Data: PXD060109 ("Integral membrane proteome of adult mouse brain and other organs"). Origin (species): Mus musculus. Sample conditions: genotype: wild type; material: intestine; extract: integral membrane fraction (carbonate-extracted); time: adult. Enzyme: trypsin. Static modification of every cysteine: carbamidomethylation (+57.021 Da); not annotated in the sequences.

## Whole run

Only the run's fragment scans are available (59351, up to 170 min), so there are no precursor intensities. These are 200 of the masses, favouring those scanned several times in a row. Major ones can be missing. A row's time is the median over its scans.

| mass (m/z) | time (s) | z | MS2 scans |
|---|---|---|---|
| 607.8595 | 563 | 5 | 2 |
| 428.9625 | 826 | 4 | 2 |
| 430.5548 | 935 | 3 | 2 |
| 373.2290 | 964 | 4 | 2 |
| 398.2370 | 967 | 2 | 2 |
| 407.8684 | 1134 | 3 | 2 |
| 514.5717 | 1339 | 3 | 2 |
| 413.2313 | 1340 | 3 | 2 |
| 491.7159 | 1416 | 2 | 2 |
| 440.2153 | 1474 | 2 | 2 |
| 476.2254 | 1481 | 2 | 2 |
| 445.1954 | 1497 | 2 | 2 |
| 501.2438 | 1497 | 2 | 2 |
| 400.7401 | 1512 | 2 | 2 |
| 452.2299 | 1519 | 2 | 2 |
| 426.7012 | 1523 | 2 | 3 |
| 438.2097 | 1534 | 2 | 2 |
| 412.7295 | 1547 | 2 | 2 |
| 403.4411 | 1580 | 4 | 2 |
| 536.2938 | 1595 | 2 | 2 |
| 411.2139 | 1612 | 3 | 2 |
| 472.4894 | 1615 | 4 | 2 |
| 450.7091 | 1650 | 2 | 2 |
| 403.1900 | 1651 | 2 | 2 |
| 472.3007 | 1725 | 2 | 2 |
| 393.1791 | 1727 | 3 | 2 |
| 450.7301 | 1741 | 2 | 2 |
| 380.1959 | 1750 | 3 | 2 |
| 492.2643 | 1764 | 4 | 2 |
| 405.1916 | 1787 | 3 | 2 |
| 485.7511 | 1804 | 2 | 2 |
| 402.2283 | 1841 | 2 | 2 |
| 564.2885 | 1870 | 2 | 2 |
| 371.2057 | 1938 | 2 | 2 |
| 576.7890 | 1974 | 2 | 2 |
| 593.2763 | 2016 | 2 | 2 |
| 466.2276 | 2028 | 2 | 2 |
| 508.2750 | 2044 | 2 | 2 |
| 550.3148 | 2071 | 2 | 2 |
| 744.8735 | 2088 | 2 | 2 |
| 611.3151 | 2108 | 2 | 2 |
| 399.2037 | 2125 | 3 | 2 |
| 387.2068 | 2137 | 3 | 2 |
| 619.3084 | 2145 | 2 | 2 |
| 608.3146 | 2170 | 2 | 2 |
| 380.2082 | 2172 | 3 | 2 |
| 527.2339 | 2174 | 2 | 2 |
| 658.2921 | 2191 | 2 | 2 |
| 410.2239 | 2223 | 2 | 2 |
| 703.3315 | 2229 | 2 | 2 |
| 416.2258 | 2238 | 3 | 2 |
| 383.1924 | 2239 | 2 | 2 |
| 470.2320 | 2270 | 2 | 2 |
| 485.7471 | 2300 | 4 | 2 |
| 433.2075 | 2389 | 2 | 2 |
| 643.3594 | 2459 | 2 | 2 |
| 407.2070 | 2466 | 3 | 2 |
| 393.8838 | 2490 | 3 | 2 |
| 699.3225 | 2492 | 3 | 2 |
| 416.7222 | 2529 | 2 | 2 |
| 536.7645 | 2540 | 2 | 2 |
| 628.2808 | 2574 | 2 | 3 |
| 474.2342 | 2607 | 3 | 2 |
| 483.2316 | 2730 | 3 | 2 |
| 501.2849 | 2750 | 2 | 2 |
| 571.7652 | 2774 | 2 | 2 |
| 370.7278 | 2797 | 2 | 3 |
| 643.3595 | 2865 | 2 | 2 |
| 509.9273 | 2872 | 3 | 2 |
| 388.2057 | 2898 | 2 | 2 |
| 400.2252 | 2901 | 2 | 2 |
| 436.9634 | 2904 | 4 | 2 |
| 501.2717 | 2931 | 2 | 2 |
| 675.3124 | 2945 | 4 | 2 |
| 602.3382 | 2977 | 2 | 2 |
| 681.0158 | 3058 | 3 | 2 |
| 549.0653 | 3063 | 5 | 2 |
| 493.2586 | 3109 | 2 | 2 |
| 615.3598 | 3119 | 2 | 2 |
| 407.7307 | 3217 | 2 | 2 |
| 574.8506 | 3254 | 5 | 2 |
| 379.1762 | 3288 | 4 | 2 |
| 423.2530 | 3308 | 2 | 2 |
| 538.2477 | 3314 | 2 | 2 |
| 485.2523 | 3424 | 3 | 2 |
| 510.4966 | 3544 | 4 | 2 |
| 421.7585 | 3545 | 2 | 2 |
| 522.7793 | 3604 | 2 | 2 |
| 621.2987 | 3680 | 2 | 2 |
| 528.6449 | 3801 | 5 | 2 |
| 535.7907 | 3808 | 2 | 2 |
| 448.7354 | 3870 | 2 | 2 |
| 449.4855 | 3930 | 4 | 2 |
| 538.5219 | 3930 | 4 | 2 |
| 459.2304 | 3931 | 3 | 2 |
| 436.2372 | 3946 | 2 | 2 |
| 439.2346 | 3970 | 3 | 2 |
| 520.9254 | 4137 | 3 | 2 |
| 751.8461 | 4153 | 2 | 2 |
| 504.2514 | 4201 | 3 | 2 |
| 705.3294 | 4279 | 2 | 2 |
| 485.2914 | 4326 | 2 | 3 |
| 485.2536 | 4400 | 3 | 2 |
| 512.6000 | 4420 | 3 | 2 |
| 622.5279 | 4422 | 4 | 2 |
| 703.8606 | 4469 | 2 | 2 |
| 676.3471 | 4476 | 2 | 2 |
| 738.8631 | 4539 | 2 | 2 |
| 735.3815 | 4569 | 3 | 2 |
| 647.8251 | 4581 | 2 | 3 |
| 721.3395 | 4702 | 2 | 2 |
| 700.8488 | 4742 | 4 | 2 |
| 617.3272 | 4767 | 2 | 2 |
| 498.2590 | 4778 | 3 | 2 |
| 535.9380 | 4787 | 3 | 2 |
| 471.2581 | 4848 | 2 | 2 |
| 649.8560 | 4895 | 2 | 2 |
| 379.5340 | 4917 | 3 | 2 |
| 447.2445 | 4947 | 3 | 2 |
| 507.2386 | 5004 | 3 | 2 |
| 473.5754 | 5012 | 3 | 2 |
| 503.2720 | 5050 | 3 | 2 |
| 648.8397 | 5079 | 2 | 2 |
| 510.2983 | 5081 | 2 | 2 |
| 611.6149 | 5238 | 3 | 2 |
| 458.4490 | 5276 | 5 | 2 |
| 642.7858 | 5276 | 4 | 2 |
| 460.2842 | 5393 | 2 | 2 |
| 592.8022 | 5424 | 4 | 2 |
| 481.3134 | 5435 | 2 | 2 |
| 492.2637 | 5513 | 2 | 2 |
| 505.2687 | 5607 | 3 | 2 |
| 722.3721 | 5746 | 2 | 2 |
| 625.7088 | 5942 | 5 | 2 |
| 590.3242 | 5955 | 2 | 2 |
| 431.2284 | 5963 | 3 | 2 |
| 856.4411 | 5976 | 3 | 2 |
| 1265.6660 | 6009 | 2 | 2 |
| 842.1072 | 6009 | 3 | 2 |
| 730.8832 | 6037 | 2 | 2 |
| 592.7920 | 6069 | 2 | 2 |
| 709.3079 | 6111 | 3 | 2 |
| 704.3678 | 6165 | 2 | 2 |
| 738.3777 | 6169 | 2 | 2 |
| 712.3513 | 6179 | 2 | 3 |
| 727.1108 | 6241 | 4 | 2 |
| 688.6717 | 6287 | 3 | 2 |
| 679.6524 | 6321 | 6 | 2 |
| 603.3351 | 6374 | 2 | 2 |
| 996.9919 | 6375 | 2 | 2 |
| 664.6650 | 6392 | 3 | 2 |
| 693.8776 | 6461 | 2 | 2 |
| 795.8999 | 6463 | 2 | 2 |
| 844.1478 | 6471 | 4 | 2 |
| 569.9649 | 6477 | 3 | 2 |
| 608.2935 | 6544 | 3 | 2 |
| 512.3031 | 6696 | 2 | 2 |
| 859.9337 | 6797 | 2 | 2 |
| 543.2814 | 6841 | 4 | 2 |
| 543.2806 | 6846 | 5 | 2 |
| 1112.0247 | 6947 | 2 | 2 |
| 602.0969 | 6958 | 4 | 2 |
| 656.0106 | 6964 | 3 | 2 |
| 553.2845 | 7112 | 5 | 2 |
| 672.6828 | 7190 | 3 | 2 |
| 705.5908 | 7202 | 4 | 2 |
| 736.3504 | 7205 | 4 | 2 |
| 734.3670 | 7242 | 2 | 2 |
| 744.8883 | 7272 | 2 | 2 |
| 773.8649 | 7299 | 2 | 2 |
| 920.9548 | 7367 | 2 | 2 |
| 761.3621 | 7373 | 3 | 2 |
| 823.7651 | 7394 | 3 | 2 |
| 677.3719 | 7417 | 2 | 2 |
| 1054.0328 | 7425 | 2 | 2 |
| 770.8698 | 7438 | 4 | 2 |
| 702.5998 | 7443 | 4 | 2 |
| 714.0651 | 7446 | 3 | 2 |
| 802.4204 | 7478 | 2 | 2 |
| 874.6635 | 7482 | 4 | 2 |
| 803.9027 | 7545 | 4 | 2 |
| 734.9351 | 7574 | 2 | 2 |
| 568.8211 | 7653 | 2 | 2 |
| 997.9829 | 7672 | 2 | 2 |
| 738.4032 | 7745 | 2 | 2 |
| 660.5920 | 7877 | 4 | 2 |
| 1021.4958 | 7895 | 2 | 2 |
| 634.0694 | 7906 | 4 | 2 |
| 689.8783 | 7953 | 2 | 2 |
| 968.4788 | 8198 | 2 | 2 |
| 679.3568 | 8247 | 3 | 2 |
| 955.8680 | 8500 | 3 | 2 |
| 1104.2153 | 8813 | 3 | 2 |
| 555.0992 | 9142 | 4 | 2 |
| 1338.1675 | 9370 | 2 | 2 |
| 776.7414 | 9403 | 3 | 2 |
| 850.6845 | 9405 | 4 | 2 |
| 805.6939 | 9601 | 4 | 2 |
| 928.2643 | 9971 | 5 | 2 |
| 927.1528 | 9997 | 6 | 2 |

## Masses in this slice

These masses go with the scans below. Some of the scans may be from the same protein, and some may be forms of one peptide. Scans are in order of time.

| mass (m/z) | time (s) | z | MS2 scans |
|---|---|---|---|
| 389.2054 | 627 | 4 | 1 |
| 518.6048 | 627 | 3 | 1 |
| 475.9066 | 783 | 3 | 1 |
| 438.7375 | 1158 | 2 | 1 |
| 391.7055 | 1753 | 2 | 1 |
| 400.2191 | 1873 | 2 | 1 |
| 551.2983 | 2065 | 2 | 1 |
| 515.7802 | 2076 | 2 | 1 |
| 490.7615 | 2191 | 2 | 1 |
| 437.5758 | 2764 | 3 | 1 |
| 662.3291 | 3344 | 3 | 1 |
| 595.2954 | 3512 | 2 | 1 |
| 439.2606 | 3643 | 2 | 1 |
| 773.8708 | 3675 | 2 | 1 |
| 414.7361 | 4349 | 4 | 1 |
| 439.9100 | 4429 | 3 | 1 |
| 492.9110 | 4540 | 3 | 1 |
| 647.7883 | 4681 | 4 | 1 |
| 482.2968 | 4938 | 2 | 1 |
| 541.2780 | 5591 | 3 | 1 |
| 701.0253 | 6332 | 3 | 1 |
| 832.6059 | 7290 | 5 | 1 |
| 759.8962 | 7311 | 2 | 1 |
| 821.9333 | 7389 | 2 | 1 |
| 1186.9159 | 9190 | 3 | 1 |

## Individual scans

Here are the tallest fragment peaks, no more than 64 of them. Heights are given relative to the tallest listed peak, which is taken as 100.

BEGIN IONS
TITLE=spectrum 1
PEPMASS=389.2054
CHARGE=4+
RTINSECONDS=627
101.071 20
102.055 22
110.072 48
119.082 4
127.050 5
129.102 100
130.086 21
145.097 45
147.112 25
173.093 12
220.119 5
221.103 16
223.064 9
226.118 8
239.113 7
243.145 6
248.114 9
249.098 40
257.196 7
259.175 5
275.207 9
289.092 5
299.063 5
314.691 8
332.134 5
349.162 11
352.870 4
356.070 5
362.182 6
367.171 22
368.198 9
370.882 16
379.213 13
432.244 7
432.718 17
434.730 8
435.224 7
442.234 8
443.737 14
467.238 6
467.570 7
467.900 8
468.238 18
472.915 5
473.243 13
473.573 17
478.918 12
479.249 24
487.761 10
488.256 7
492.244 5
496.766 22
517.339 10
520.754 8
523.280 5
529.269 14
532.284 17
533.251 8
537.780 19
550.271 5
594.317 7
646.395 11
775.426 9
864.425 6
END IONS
Putative peptide: TQHIGNQEENKKK
ID confidence: almost certain, 99%
Assigned peaks: 147.112 is y1, 275.207 is y2, 517.339 is y4, 259.175 is y4²⁺, 646.395 is y5, 775.426 is y6, 537.780 is y9²⁺, 594.317 is y10²⁺, 442.234 is y11³⁺, 367.171 is b3, 129.102 is y1-H2O, 130.086 is y1-NH3, 257.196 is y2-H2O, 314.691 is y5-H2O²⁺, 379.213 is y6-H2O²⁺, 443.737 is y7-NH3²⁺, 529.269 is y9-NH3²⁺, 349.162 is b3-H2O, 101.071 is immonium Q, 102.055 is immonium E, 110.072 is immonium H

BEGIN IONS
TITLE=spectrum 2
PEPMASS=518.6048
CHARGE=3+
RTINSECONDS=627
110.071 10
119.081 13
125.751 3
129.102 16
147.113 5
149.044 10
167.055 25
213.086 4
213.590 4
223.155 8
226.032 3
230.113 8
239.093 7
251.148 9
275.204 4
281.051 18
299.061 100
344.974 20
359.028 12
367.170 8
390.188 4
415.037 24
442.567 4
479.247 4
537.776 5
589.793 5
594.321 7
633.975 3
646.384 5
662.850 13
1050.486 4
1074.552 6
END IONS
Same neutral mass as scan 1, at another charge and at about the same time. Shared peaks include scan 1's b3, y1, y2, y5, y9²⁺ and y10²⁺.
Putative peptide: TQHIGNQEENKKK
ID confidence: almost certain, 99%
Assigned peaks: 147.113 is y1, 275.204 is y2, 646.384 is y5, 1074.552 is y9, 537.776 is y9²⁺, 594.321 is y10²⁺, 662.850 is y11²⁺, 230.113 is b2, 367.170 is b3, 390.188 is b7²⁺, 129.102 is y1-H2O, 213.086 is b2-NH3, 110.071 is immonium H

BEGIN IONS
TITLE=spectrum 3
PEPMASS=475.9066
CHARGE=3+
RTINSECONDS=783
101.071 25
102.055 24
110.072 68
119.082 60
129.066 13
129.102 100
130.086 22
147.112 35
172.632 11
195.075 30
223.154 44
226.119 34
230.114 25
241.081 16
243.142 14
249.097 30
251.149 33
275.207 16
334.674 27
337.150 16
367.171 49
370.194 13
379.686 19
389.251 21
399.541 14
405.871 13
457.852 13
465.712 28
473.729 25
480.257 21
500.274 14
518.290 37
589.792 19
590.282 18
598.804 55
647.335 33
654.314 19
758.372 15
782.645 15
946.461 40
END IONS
Against scan 1, this peptide measures about 128.09 Da lighter. The peaks in common include scan 1's b3, y1 and y2. Moved by the same mass, divided by the ion's charge: scan 1's y4 to 389.251 (y3 here), y5 to 518.290 (y4 here), y6 to 647.335 (y5 here), y9²⁺ to 473.729 (y8²⁺ here), y11³⁺ to 399.541 (y10³⁺ here).
Putative peptide: TQHIGNQEENKK
ID confidence: almost certain, 99%
Assigned peaks: 147.112 is y1, 275.207 is y2, 389.251 is y3, 518.290 is y4, 647.335 is y5, 946.461 is y8, 473.729 is y8²⁺, 598.804 is y10²⁺, 399.541 is y10³⁺, 230.114 is b2, 367.171 is b3, 480.257 is b4, 129.102 is y1-H2O, 130.086 is y1-NH3, 500.274 is y4-H2O, 758.372 is y6-NH3, 379.686 is y6-NH3²⁺, 589.792 is y10-H2O²⁺, 590.282 is y10-NH3²⁺, 654.314 is y11-NH3²⁺, 223.154 is int. HI-CO, 251.149 is int. HI, 101.071 is immonium Q, 102.055 is immonium E, 110.072 is immonium H

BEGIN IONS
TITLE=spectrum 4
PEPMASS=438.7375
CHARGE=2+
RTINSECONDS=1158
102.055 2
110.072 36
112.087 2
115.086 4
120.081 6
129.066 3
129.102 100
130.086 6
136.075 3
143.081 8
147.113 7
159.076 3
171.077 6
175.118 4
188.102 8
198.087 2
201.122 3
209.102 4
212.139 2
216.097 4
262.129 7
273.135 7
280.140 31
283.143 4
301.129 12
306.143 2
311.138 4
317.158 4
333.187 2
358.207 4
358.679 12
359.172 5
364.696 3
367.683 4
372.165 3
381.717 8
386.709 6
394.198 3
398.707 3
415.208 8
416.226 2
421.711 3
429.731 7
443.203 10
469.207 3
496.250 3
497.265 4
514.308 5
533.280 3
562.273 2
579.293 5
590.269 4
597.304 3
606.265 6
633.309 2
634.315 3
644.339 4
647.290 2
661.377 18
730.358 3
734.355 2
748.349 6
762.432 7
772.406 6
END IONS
Putative peptide: NTFRPNK
ID confidence: almost certain, 99%
Assigned peaks: 147.113 is y1, 358.207 is y3, 514.308 is y4, 661.377 is y5, 762.432 is y6, 381.717 is y6²⁺, 216.097 is b2, 730.358 is b6, 129.102 is y1-H2O, 130.086 is y1-NH3, 198.087 is b2-H2O, 188.102 is a2, 429.731 is precursor-H2O²⁺, 112.087 is immonium R-NH3, 120.081 is immonium F

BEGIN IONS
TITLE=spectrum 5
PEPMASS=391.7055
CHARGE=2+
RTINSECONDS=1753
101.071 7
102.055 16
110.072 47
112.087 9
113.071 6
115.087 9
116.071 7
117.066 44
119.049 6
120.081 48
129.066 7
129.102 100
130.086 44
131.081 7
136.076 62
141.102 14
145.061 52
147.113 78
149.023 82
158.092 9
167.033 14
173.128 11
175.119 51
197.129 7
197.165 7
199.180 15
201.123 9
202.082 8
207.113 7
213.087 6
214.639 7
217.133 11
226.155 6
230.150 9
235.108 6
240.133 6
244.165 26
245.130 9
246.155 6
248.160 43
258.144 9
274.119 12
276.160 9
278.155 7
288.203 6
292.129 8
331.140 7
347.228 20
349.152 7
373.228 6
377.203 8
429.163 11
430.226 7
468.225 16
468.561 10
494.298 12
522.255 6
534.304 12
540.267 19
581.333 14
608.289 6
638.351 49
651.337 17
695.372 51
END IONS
Putative peptide: SGGSFVTK
ID confidence: almost certain, 99%
Assigned peaks: 147.113 is y1, 248.160 is y2, 347.228 is y3, 494.298 is y4, 581.333 is y5, 638.351 is y6, 695.372 is y7, 145.061 is b2, 202.082 is b3, 129.102 is y1-H2O, 130.086 is y1-NH3, 230.150 is y2-H2O, 117.066 is a2, 274.119 is int. GSF-H2O, 292.129 is int. GSF, 349.152 is int. GGSF, 120.081 is immonium F

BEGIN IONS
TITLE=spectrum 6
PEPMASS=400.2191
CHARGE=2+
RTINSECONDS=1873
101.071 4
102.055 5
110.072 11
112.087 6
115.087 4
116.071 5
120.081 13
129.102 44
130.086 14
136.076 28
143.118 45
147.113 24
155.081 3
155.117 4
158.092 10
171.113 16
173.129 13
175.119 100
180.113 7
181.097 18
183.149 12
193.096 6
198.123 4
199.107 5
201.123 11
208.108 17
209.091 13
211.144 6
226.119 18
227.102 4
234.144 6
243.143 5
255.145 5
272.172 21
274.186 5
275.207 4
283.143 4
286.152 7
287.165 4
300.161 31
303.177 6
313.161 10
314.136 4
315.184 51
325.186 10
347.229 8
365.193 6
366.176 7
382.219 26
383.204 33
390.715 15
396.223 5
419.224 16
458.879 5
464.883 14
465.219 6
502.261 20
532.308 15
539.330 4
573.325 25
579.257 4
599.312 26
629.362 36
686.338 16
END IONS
Putative peptide: LSPTEPR
ID confidence: highly likely, 95%
Assigned peaks: 175.119 is y1, 272.172 is y2, 502.261 is y4, 599.312 is y5, 300.161 is y5²⁺, 201.123 is b2, 158.092 is y1-NH3, 255.145 is y2-NH3, 383.204 is y3-H2O, 173.129 is a2, 102.055 is immonium E, 112.087 is immonium R-NH3

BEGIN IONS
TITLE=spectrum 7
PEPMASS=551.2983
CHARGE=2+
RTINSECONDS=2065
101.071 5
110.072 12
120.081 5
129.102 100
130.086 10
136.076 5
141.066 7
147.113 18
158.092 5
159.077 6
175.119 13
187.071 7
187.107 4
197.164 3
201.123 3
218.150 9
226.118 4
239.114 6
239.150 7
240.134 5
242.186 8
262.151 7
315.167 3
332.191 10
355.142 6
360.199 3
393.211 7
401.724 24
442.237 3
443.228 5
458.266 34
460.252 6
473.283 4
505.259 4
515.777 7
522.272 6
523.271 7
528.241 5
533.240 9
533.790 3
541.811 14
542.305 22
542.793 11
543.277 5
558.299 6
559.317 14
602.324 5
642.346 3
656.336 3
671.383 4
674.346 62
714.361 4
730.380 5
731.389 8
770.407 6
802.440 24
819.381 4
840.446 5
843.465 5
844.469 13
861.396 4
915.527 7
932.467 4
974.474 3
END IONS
Putative peptide: ADLKDVQNAK
ID confidence: almost certain, 99%
Assigned peaks: 147.113 is y1, 218.150 is y2, 332.191 is y3, 460.252 is y4, 559.317 is y5, 674.346 is y6, 802.440 is y7, 401.724 is y7²⁺, 915.527 is y8, 458.266 is y8²⁺, 515.777 is y9²⁺, 187.071 is b2, 543.277 is b5, 642.346 is b6, 770.407 is b7, 129.102 is y1-H2O, 130.086 is y1-NH3, 201.123 is y2-NH3, 315.167 is y3-NH3, 442.237 is y4-H2O, 443.228 is y4-NH3, 656.336 is y6-H2O, 393.211 is y7-NH3²⁺, 159.077 is a2, 242.186 is int. LK, 101.071 is immonium Q
Probably mixed in: QKLQELQGR (2+, m/z 550.31): 175.119 is y1, 360.199 is y3, 473.283 is y4, 602.324 is y5, 730.380 is y6, 843.465 is y7

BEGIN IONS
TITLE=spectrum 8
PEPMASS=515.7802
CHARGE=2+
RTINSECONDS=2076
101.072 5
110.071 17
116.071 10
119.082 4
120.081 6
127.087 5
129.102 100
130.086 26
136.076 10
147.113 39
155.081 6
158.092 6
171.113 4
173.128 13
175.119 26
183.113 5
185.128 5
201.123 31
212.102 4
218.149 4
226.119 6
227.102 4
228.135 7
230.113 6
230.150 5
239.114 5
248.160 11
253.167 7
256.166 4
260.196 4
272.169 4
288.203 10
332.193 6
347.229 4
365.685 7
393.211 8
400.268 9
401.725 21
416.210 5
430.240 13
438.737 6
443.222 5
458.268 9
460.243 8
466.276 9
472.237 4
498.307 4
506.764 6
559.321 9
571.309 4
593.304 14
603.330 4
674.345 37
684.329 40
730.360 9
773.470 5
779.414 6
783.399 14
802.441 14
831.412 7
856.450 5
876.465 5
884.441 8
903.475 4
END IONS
Against scan 7, this peptide measures about 71.04 Da lighter. Recurring here: that scan's y1, y2, y3, y5, y6, y7, y7²⁺ and y8²⁺. Shifted by that mass: that scan's b5 to 472.237 (b4 here), b6 to 571.309 (b5 here).
Putative peptide: DLKDVQNAK
ID confidence: almost certain, 99%
Assigned peaks: 147.113 is y1, 218.149 is y2, 332.193 is y3, 559.321 is y5, 674.345 is y6, 802.441 is y7, 401.725 is y7²⁺, 458.268 is y8²⁺, 472.237 is b4, 571.309 is b5, 884.441 is b8, 129.102 is y1-H2O, 130.086 is y1-NH3, 443.222 is y4-NH3, 393.211 is y7-NH3²⁺, 201.123 is a2, 856.450 is a8, 101.072 is immonium Q

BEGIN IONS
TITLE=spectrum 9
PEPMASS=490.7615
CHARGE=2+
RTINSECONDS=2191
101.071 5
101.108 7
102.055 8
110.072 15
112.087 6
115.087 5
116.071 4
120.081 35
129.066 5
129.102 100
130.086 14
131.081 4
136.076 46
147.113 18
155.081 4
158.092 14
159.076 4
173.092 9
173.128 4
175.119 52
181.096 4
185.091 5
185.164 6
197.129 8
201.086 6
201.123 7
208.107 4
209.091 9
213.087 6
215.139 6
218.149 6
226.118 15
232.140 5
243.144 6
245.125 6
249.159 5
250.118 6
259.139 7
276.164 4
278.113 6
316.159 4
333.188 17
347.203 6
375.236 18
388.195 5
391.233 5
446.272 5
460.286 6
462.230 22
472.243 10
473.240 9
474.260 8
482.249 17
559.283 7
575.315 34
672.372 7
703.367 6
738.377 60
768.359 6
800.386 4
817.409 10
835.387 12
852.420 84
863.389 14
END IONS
Putative peptide: KNYLETGR
ID confidence: almost certain, 99%
Assigned peaks: 175.119 is y1, 232.140 is y2, 333.188 is y3, 462.230 is y4, 575.315 is y5, 738.377 is y6, 852.420 is y7, 243.144 is b2, 158.092 is y1-NH3, 316.159 is y3-NH3, 835.387 is y7-NH3, 226.118 is b2-NH3, 388.195 is b3-H2O, 101.108 is a1, 482.249 is precursor-NH3²⁺, 131.081 is int. TG-CO, 159.076 is int. TG, 250.118 is int. NY-CO, 278.113 is int. NY, 102.055 is immonium E, 112.087 is immonium R-NH3, 136.076 is immonium Y

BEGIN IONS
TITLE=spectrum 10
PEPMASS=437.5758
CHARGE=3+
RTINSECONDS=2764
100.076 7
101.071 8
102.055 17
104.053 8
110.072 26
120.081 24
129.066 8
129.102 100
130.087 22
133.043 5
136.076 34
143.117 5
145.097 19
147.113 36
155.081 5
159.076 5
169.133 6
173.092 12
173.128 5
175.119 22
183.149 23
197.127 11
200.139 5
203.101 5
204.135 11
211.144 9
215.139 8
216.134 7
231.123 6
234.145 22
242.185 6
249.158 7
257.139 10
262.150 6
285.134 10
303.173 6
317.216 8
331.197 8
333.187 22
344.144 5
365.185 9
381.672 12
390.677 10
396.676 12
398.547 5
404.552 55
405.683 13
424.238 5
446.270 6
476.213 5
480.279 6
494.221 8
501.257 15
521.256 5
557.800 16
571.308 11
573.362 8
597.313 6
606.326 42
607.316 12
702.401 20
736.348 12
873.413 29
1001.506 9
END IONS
Putative peptide: VPLKHELEMSK
ID confidence: almost certain, 99%
Assigned peaks: 147.113 is y1, 234.145 is y2, 365.185 is y3, 607.316 is y5, 736.348 is y6, 873.413 is y7, 1001.506 is y8, 501.257 is y8²⁺, 557.800 is y9²⁺, 606.326 is y10²⁺, 404.552 is y10³⁺, 197.127 is b2, 129.102 is y1-H2O, 130.087 is y1-NH3, 216.134 is y2-H2O, 476.213 is y4-H2O, 211.144 is b4-NH3²⁺, 169.133 is a2, 102.055 is immonium E, 104.053 is immonium M, 110.072 is immonium H

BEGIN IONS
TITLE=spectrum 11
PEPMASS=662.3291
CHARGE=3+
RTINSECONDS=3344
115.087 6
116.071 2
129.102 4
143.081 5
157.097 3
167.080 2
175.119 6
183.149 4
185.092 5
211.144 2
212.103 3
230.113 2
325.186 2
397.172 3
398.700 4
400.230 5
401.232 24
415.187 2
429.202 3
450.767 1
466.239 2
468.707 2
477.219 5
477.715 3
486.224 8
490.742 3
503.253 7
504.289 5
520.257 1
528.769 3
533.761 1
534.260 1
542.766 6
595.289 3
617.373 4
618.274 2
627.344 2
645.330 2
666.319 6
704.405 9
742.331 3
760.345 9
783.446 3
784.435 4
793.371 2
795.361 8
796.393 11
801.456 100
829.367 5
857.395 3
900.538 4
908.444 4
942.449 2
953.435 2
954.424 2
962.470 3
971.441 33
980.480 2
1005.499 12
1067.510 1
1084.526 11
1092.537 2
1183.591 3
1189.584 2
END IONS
Putative peptide: KRDPPSDPSPLEAEYQR
ID confidence: almost certain, 99%
Assigned peaks: 175.119 is y1, 466.239 is y3, 595.289 is y4, 666.319 is y5, 795.361 is y6, 908.444 is y7, 1005.499 is y8, 503.253 is y8²⁺, 1092.537 is y9, 1189.584 is y10, 793.371 is y14²⁺, 400.230 is b3, 796.393 is b7, 398.700 is b7²⁺, 980.480 is b9, 490.742 is b9²⁺, 962.470 is b9-H2O, 397.172 is int. DPPS
Probably mixed in: AASGTKEDPNLVPSISNKR (3+, m/z 662.02): 143.081 is b2, 230.113 is b3, 504.289 is y4, 617.373 is y5, 704.405 is y6, 760.345 is b8, 801.456 is y7, 857.395 is b9, 971.441 is b10, 1084.526 is b11, 1183.591 is b12

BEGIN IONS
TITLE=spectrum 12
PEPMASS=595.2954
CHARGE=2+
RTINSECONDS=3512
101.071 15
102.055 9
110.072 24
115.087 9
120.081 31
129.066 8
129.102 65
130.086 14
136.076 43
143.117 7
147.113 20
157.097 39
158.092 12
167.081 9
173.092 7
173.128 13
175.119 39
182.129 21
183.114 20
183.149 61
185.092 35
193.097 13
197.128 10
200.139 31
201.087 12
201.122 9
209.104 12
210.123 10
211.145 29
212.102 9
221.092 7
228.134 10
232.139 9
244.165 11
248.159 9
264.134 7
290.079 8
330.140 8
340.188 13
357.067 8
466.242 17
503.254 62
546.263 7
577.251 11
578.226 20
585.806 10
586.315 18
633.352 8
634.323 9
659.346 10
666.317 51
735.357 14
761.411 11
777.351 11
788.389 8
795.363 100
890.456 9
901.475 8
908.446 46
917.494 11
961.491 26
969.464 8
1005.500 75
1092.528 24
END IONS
Compared with scan 11, the neutral mass is about 795.39 Da lighter. Recurring here: scan 11's y1, y3, y5, y6, y7, y8, y8²⁺ and y9. Moved by the same mass: that scan's b9 to 185.092 (b2 here).
Putative peptide: PSPLEAEYQR
ID confidence: almost certain, 99%
Assigned peaks: 175.119 is y1, 466.242 is y3, 666.317 is y5, 795.363 is y6, 908.446 is y7, 1005.500 is y8, 503.254 is y8²⁺, 1092.528 is y9, 185.092 is b2, 158.092 is y1-NH3, 777.351 is y6-H2O, 167.081 is b2-H2O, 264.134 is b3-H2O, 157.097 is a2, 173.092 is int. EA-CO, 183.149 is int. PL-CO, 201.087 is int. EA, 211.145 is int. PL, 340.188 is int. PLE, 101.071 is immonium Q, 102.055 is immonium E, 136.076 is immonium Y

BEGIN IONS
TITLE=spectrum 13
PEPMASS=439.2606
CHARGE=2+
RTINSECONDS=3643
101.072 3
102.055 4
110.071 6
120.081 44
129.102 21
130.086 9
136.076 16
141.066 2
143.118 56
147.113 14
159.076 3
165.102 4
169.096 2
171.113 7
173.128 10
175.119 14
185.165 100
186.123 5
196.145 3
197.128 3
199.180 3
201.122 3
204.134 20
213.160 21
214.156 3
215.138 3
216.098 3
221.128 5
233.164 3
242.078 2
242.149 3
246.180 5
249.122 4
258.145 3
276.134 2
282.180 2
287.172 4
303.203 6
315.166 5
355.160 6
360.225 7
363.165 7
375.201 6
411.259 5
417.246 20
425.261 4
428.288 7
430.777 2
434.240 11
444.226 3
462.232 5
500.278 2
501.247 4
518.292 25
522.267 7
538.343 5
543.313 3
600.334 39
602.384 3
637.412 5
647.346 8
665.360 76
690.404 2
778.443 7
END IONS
Putative peptide: VIFTGGVGK
ID confidence: almost certain, 99%
Assigned peaks: 147.113 is y1, 204.134 is y2, 303.203 is y3, 417.246 is y5, 665.360 is y7, 778.443 is y8, 213.160 is b2, 360.225 is b3, 518.292 is b5, 129.102 is y1-H2O, 130.086 is y1-NH3, 186.123 is y2-H2O, 647.346 is y7-H2O, 185.165 is a2, 141.066 is int. TG-H2O, 159.076 is int. TG, 216.098 is int. TGG, 221.128 is int. FT-CO, 249.122 is int. FT, 315.166 is int. TGGV, 363.165 is int. FTGG, 120.081 is immonium F

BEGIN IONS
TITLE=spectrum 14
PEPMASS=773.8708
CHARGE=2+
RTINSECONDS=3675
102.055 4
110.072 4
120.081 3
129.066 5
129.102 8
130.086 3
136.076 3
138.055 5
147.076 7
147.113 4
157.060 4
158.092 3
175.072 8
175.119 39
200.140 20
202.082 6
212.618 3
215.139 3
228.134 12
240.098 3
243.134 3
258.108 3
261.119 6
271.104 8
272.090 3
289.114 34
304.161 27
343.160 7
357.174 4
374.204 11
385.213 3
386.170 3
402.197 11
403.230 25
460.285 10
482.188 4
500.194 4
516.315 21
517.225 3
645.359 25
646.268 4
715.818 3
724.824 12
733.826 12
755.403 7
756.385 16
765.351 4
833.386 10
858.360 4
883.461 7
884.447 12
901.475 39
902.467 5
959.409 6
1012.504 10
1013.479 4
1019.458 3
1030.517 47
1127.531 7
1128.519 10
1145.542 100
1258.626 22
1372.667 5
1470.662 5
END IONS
Putative peptide: SSNLDEQQELVER
ID confidence: almost certain, 99%
Assigned peaks: 175.119 is y1, 304.161 is y2, 403.230 is y3, 516.315 is y4, 645.359 is y5, 901.475 is y7, 1030.517 is y8, 1145.542 is y9, 1258.626 is y10, 1372.667 is y11, 175.072 is b2, 289.114 is b3, 402.197 is b4, 517.225 is b5, 646.268 is b6, 158.092 is y1-NH3, 755.403 is y6-H2O, 756.385 is y6-NH3, 883.461 is y7-H2O, 884.447 is y7-NH3, 1012.504 is y8-H2O, 1127.531 is y9-H2O, 1128.519 is y9-NH3, 157.060 is b2-H2O, 271.104 is b3-H2O, 272.090 is b3-NH3, 500.194 is b5-NH3, 147.076 is a2, 261.119 is a3, 374.204 is a4, 765.351 is precursor-NH3²⁺, 200.140 is int. NL-CO, 202.082 is int. SN, 215.139 is int. EL-CO, 228.134 is int. NL, 240.098 is int. EQ-H2O, 243.134 is int. EL, 258.108 is int. EQ, 343.160 is int. NLD, 386.170 is int. EQQ, 102.055 is immonium E

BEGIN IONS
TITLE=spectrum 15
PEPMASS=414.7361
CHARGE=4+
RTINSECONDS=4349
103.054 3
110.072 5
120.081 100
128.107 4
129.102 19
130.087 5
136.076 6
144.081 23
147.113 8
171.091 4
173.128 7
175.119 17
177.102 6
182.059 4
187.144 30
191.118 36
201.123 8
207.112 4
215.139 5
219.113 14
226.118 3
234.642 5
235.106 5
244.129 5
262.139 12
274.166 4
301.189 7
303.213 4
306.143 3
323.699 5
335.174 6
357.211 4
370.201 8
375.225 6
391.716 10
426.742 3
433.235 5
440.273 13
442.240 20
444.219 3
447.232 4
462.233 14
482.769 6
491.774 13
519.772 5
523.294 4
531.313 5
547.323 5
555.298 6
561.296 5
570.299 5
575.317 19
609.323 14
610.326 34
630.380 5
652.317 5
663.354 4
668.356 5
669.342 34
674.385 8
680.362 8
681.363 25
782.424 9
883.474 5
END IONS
Putative peptide: AFKDIVVTINDHKR
ID confidence: almost certain, 99%
Assigned peaks: 175.119 is y1, 303.213 is y2, 440.273 is y3, 555.298 is y4, 669.342 is y5, 335.174 is y5²⁺, 782.424 is y6, 391.716 is y6²⁺, 883.474 is y7, 442.240 is y7²⁺, 491.774 is y8²⁺, 219.113 is b2, 462.233 is b4, 575.317 is b5, 674.385 is b6, 652.317 is y5-NH3, 433.235 is y7-H2O²⁺, 482.769 is y8-H2O²⁺, 444.219 is b4-H2O, 668.356 is b12-H2O²⁺, 191.118 is a2, 547.323 is a5, 173.128 is int. VT-CO, 187.144 is int. TI-CO, 201.123 is int. VT, 215.139 is int. TI, 244.129 is int. KD, 357.211 is int. KDI, 110.072 is immonium H, 120.081 is immonium F

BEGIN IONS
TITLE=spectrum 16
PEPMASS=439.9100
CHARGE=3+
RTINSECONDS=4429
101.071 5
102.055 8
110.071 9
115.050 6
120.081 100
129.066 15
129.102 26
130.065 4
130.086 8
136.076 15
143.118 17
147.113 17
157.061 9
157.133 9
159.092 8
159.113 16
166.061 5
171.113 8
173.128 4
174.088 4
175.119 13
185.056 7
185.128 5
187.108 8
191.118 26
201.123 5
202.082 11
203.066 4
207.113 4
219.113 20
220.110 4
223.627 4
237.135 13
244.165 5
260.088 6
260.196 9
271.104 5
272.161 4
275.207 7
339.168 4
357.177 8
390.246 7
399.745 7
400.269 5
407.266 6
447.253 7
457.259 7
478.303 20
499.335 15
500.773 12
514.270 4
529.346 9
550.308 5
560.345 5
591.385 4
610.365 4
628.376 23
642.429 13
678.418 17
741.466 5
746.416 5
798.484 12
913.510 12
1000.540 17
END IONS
Putative peptide: FAVSDGLEVRPK
ID confidence: almost certain, 99%
Assigned peaks: 147.113 is y1, 244.165 is y2, 400.269 is y3, 499.335 is y4, 628.376 is y5, 741.466 is y6, 798.484 is y7, 399.745 is y7²⁺, 913.510 is y8, 457.259 is y8²⁺, 1000.540 is y9, 500.773 is y9²⁺, 550.308 is y10²⁺, 219.113 is b2, 129.102 is y1-H2O, 130.086 is y1-NH3, 610.365 is y5-H2O, 191.118 is a2, 143.118 is int. AV-CO, 159.113 is int. VS-CO, 171.113 is int. AV, 185.056 is int. SD-H2O, 187.108 is int. VS, 203.066 is int. SD, 260.088 is int. SDG, 102.055 is immonium E, 120.081 is immonium F

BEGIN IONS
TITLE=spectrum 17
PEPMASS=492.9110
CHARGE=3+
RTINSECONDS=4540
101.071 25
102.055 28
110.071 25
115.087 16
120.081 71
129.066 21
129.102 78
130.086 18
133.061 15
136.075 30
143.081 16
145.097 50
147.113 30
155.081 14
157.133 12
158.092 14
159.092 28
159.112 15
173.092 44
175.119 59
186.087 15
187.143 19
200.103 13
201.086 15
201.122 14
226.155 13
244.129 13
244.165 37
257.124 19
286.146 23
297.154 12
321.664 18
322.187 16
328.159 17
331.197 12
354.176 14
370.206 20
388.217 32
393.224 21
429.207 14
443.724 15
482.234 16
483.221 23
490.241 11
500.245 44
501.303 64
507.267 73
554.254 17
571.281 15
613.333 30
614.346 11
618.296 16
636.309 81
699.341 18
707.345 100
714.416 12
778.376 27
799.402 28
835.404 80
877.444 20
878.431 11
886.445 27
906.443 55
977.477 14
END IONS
Putative peptide: TAAANAAAGAAENAFR
ID confidence: almost certain, 99%
Assigned peaks: 175.119 is y1, 322.187 is y2, 393.224 is y3, 507.267 is y4, 636.309 is y5, 707.345 is y6, 354.176 is y6²⁺, 778.376 is y7, 835.404 is y8, 906.443 is y9, 977.477 is y10, 173.092 is b2, 244.129 is b3, 429.207 is b5, 500.245 is b6, 571.281 is b7, 699.341 is b9, 158.092 is y1-NH3, 490.241 is y4-NH3, 618.296 is y5-H2O, 155.081 is b2-H2O, 297.154 is b4-H2O, 482.234 is b6-H2O, 483.221 is b6-NH3, 554.254 is b7-NH3, 145.097 is a2, 101.071 is int. AG-CO, 115.087 is int. AA-CO, 129.066 is int. AG, 143.081 is int. AA, 186.087 is int. AN, 200.103 is int. AAG, 201.086 is int. AE, 257.124 is int. AAN, 328.159 is int. AAAN, 102.055 is immonium E, 120.081 is immonium F

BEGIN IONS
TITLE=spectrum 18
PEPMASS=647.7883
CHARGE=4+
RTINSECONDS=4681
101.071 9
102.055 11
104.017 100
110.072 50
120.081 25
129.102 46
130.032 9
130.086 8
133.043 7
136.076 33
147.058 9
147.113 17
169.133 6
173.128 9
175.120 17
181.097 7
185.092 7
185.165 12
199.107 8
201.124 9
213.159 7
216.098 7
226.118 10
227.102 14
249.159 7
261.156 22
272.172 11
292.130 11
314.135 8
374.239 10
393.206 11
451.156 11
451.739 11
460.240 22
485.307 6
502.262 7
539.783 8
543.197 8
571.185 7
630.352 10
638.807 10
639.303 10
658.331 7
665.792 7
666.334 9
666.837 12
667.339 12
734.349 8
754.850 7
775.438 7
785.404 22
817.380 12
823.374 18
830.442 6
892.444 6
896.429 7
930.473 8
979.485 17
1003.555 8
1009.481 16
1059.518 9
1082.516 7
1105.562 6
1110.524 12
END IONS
Putative peptide: unidentified

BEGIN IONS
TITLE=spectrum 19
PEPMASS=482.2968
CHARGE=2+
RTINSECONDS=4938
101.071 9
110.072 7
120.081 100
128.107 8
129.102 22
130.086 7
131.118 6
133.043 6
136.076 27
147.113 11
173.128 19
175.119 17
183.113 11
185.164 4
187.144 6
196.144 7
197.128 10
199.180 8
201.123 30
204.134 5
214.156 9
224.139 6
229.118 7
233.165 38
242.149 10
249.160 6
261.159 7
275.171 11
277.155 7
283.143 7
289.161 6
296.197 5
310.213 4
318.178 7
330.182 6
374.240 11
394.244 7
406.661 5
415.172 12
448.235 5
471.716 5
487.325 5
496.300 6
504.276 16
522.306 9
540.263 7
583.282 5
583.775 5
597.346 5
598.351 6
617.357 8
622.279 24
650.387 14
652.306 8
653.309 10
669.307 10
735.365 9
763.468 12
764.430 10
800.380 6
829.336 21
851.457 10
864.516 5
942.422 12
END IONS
Putative peptide: VTLYIVAGK
ID confidence: almost certain, 99%
Assigned peaks: 147.113 is y1, 204.134 is y2, 275.171 is y3, 374.240 is y4, 487.325 is y5, 650.387 is y6, 763.468 is y7, 864.516 is y8, 201.123 is b2, 129.102 is y1-H2O, 130.086 is y1-NH3, 183.113 is b2-H2O, 296.197 is b3-H2O, 173.128 is a2, 136.076 is immonium Y
Probably mixed in: FLQLLCENHNR (3+, m/z 481.91): 175.119 is y1, 261.159 is b2, 289.161 is y2, 540.263 is y4, 669.307 is y5, 829.336 is y6, 942.422 is y7

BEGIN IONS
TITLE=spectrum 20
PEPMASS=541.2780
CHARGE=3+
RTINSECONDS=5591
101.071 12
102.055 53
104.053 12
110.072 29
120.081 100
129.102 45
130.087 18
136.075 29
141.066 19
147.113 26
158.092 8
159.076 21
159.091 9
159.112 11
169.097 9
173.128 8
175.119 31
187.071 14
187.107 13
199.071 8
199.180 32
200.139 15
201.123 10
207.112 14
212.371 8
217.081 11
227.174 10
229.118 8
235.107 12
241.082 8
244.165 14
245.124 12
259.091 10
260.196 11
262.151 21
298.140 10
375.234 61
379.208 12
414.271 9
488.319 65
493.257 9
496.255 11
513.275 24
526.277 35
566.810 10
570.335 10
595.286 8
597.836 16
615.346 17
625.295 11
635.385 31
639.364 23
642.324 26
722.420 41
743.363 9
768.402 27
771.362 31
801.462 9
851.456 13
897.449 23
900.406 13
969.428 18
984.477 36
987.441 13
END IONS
Putative peptide: QRLDEEESFLLSR
ID confidence: almost certain, 99%
Assigned peaks: 175.119 is y1, 262.151 is y2, 375.234 is y3, 488.319 is y4, 635.385 is y5, 722.420 is y6, 851.456 is y7, 513.275 is b4, 642.324 is b5, 771.362 is b6, 900.406 is b7, 987.441 is b8, 158.092 is y1-NH3, 245.124 is y2-NH3, 496.255 is b4-NH3, 625.295 is b5-NH3, 969.428 is b8-H2O, 101.071 is a1, 743.363 is a6, 173.128 is int. LS-CO, 199.071 is int. ES-H2O, 199.180 is int. LL-CO, 201.123 is int. LS, 207.112 is int. SF-CO, 217.081 is int. ES, 227.174 is int. LL, 229.118 is int. LD, 235.107 is int. SF, 241.082 is int. EE-H2O, 259.091 is int. EE, 102.055 is immonium E, 120.081 is immonium F

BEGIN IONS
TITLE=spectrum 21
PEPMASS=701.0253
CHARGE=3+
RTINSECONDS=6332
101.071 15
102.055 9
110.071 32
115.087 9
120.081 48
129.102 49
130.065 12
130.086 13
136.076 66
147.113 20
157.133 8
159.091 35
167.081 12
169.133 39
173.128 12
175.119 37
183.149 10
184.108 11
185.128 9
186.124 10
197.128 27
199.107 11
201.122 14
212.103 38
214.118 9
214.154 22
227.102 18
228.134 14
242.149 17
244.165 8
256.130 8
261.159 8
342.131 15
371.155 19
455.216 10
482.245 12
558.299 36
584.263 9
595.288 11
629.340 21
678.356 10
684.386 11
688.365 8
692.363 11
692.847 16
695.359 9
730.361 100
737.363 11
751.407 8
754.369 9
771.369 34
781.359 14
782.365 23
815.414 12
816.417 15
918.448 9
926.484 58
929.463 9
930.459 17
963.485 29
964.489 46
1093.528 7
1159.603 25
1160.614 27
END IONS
Putative peptide: GKEFQFLNPNPVPEDLEK
ID confidence: highly likely, 90%
Assigned peaks: 147.113 is y1, 730.361 is y6, 926.484 is y8, 186.124 is b2, 737.363 is b6, 964.489 is b8, 129.102 is y1-H2O, 130.086 is y1-NH3, 342.131 is int. PED, 455.216 is int. PEDL, 101.071 is immonium Q, 102.055 is immonium E, 120.081 is immonium F
Probably mixed in: HGETLGWPEYNWAPNTAR (3+, m/z 700.33): 175.119 is y1, 558.299 is y5, 629.340 is y6, 781.359 is b7, 815.414 is y7, 929.463 is y8

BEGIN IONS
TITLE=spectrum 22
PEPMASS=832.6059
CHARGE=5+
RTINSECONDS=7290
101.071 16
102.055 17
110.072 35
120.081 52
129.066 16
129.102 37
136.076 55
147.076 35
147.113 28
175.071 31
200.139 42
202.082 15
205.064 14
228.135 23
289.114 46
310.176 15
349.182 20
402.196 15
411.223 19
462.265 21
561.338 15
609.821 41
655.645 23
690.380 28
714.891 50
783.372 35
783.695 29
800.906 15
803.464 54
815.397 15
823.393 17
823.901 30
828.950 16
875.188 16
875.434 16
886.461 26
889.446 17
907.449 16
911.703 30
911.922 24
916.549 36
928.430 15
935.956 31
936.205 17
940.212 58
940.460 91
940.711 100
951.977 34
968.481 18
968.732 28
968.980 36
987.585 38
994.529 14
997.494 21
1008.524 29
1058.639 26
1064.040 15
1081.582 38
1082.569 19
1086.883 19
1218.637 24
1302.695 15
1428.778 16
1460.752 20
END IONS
Relative to scan 14, this peptide measures about 2612.27 Da heavier. Recurring here: that scan's b2, b3 and b4.
Putative peptide: SSNLDEQQELVERDDEKQLMDVEPIHSDILLETYK
ID confidence: highly likely, 90%
Assigned peaks: 147.113 is y1, 310.176 is y2, 411.223 is y3, 1081.582 is y9, 1218.637 is y10, 609.821 is y10²⁺, 1428.778 is y12, 714.891 is y12²⁺, 828.950 is y14²⁺, 886.461 is y15²⁺, 951.977 is y16²⁺, 1008.524 is y17²⁺, 175.071 is b2, 289.114 is b3, 402.196 is b4, 129.102 is y1-H2O, 1064.040 is y18-NH3²⁺, 147.076 is a2, 101.071 is immonium Q, 102.055 is immonium E, 110.072 is immonium H, 136.076 is immonium Y
Probably mixed in: GM(ox)GTDEAAIIEVLSSR (2+, m/z 832.91): 205.064 is b2, 349.182 is y3, 462.265 is y4, 561.338 is y5, 690.380 is y6, 803.464 is y7, 916.549 is y8, 987.585 is y9, 1302.695 is y12, 1460.752 is y14

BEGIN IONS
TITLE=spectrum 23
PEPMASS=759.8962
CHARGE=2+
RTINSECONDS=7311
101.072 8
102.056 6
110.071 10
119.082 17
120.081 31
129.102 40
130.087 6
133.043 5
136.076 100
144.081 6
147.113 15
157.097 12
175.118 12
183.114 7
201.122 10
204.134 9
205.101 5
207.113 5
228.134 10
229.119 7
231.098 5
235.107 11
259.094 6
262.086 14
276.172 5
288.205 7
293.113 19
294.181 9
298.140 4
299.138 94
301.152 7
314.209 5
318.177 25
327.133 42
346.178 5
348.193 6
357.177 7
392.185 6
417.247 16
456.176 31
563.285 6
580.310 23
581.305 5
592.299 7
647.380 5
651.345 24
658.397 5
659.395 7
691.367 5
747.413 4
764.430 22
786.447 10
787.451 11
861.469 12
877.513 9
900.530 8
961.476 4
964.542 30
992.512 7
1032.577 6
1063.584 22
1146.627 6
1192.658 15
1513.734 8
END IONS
Putative peptide: YYEVSLLAYVNGK
ID confidence: almost certain, 99%
Assigned peaks: 147.113 is y1, 204.134 is y2, 318.177 is y3, 417.247 is y4, 580.310 is y5, 651.345 is y6, 764.430 is y7, 877.513 is y8, 964.542 is y9, 1192.658 is y11, 327.133 is b2, 456.176 is b3, 129.102 is y1-H2O, 130.087 is y1-NH3, 301.152 is y3-NH3, 563.285 is y5-NH3, 299.138 is a2, 183.114 is int. SL-H2O, 201.122 is int. SL, 207.113 is int. AY-CO, 229.119 is int. EV, 235.107 is int. AY, 293.113 is int. YE, 314.209 is int. SLL, 348.193 is int. LAY, 102.056 is immonium E, 136.076 is immonium Y

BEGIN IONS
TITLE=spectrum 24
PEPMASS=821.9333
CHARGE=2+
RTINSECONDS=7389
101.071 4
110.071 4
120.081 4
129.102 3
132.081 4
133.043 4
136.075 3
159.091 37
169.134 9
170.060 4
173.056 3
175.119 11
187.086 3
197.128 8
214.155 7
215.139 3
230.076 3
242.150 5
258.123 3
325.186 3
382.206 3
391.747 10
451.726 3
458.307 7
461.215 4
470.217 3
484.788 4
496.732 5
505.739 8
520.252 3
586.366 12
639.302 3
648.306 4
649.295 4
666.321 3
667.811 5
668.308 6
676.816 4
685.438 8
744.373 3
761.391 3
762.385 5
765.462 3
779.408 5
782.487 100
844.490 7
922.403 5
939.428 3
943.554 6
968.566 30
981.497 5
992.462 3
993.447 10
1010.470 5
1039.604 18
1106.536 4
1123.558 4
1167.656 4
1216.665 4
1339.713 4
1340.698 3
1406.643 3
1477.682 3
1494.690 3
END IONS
Putative peptide: GPSGGACIVGVVTELAR
ID confidence: highly likely, 90%
Assigned peaks: 175.119 is y1, 844.490 is y8, 943.554 is y9, 1216.665 is y11, 1039.604 is y10-NH3, 133.043 is immonium C(cam)
Probably mixed in: QIEGHTICALGDGAAWPVQGLIR (3+, m/z 821.43): 242.150 is b2, 458.307 is y4, 586.366 is y5, 666.321 is b6, 685.438 is y6, 779.408 is b7, 782.487 is y7, 968.566 is y8, 1010.470 is b9, 1123.558 is b10, 1167.656 is y11, 1339.713 is y13

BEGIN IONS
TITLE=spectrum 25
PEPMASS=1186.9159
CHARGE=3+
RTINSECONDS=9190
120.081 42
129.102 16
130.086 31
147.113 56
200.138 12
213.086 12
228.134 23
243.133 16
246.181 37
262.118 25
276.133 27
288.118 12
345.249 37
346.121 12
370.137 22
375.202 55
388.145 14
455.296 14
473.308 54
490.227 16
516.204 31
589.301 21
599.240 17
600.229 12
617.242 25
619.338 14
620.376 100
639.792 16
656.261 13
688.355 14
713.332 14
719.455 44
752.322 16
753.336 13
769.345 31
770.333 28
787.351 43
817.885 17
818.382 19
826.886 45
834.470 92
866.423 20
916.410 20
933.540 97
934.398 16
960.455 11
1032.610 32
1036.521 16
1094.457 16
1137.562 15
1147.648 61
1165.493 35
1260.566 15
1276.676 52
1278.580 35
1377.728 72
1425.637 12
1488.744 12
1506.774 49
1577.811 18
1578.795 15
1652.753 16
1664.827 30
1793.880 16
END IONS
Putative peptide: DGSQQTGLFCALFNLLESAETEDVVDVFQVVK
ID confidence: almost certain, 99%
Assigned peaks: 147.113 is y1, 246.181 is y2, 345.249 is y3, 473.308 is y4, 620.376 is y5, 834.470 is y7, 933.540 is y8, 1032.610 is y9, 1147.648 is y10, 1276.676 is y11, 1377.728 is y12, 1506.774 is y13, 1577.811 is y14, 1664.827 is y15, 1793.880 is y16, 388.145 is b4, 516.204 is b5, 787.351 is b8, 1094.457 is b10, 1165.493 is b11, 1278.580 is b12, 1425.637 is b13, 1652.753 is b15, 129.102 is y1-H2O, 130.086 is y1-NH3, 455.296 is y4-H2O, 1488.744 is y13-H2O, 370.137 is b4-H2O, 599.240 is b6-H2O, 600.229 is b6-NH3, 656.261 is b7-H2O, 769.345 is b8-H2O, 770.333 is b8-NH3, 916.410 is b9-H2O, 1260.566 is b12-H2O, 200.138 is int. NL-CO, 228.134 is int. NL, 243.133 is int. LE, 262.118 is int. FN, 276.133 is int. FQ, 288.118 is int. ESA, 346.121 is int. TED, 375.202 is int. LFN, 490.227 is int. DVFQ, 120.081 is immonium F

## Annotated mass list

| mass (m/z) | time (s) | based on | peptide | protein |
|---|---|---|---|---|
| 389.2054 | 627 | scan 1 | TQHIGNQEENKKK | Ptprc |
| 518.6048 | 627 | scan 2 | TQHIGNQEENKKK | Ptprc |
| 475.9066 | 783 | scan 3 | TQHIGNQEENKK | Ptprc |
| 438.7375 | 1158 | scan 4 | NTFRPNK | Trim31 |
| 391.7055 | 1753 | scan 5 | SGGSFVTK | Ptprc |
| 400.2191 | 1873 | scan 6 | LSPTEPR | Scamp3 |
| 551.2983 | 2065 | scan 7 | ADLKDVQNAK | Ptprc |
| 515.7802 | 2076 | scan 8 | DLKDVQNAK | Ptprc |
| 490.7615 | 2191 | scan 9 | KNYLETGR | Slc35b2 |
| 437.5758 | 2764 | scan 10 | VPLKHELEMSK | Ptprc |
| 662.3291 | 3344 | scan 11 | KRDPPSDPSPLEAEYQR | Ptprc |
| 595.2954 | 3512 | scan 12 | PSPLEAEYQR | Ptprc |
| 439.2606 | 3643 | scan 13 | VIFTGGVGK | Cept1 |
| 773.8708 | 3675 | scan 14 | SSNLDEQQELVER | Ptprc |
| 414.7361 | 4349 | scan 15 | AFKDIVVTINDHKR | Ptprc |
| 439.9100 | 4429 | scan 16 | FAVSDGLEVRPK | Slc25a32 |
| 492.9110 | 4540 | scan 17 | TAAANAAAGAAENAFR | Scamp3 |
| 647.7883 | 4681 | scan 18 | unlabelled | - |
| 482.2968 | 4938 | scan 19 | VTLYIVAGK | Trim31 |
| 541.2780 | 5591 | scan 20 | QRLDEEESFLLSR | Trim31 |
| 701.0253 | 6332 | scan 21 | GKEFQFLNPNPVPEDLEK | Trim31 |
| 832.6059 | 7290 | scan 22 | SSNLDEQQELVERDDEKQLMDVEPIHSDILLETYK | Ptprc |
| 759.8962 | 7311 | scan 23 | YYEVSLLAYVNGK | Ptprc |
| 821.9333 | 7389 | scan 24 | GPSGGACIVGVVTELAR | Trim31 |
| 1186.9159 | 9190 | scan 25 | DGSQQTGLFCALFNLLESAETEDVVDVFQVVK | Ptprc |

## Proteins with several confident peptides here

- Scans 1, 2, 3, 5, 7, 8, 10, 11, 12, 14, 15, 22, 23 and 25: 13 peptides of Receptor-type tyrosine-protein phosphatase C (Ptprc, P06800). These scans cover residues 225-234, 443-455, 513-520, 598-632, 764-777, 923-939, 948-960, 974-984 and 1159-1190 of its 1293 residues.
- Scans 4, 19, 20, 21 and 24: 5 peptides of E3 ubiquitin-protein ligase TRIM31 (Trim31, Q8R0K2). These scans cover residues 62-68, 189-201, 256-273, 355-363 and 399-415 of its 507 residues.
- Scans 6 and 17: 2 peptides of Secretory carrier-associated membrane protein 3 (Scamp3, O35609). These scans cover residues 77-83 and 332-347 of its 349 residues.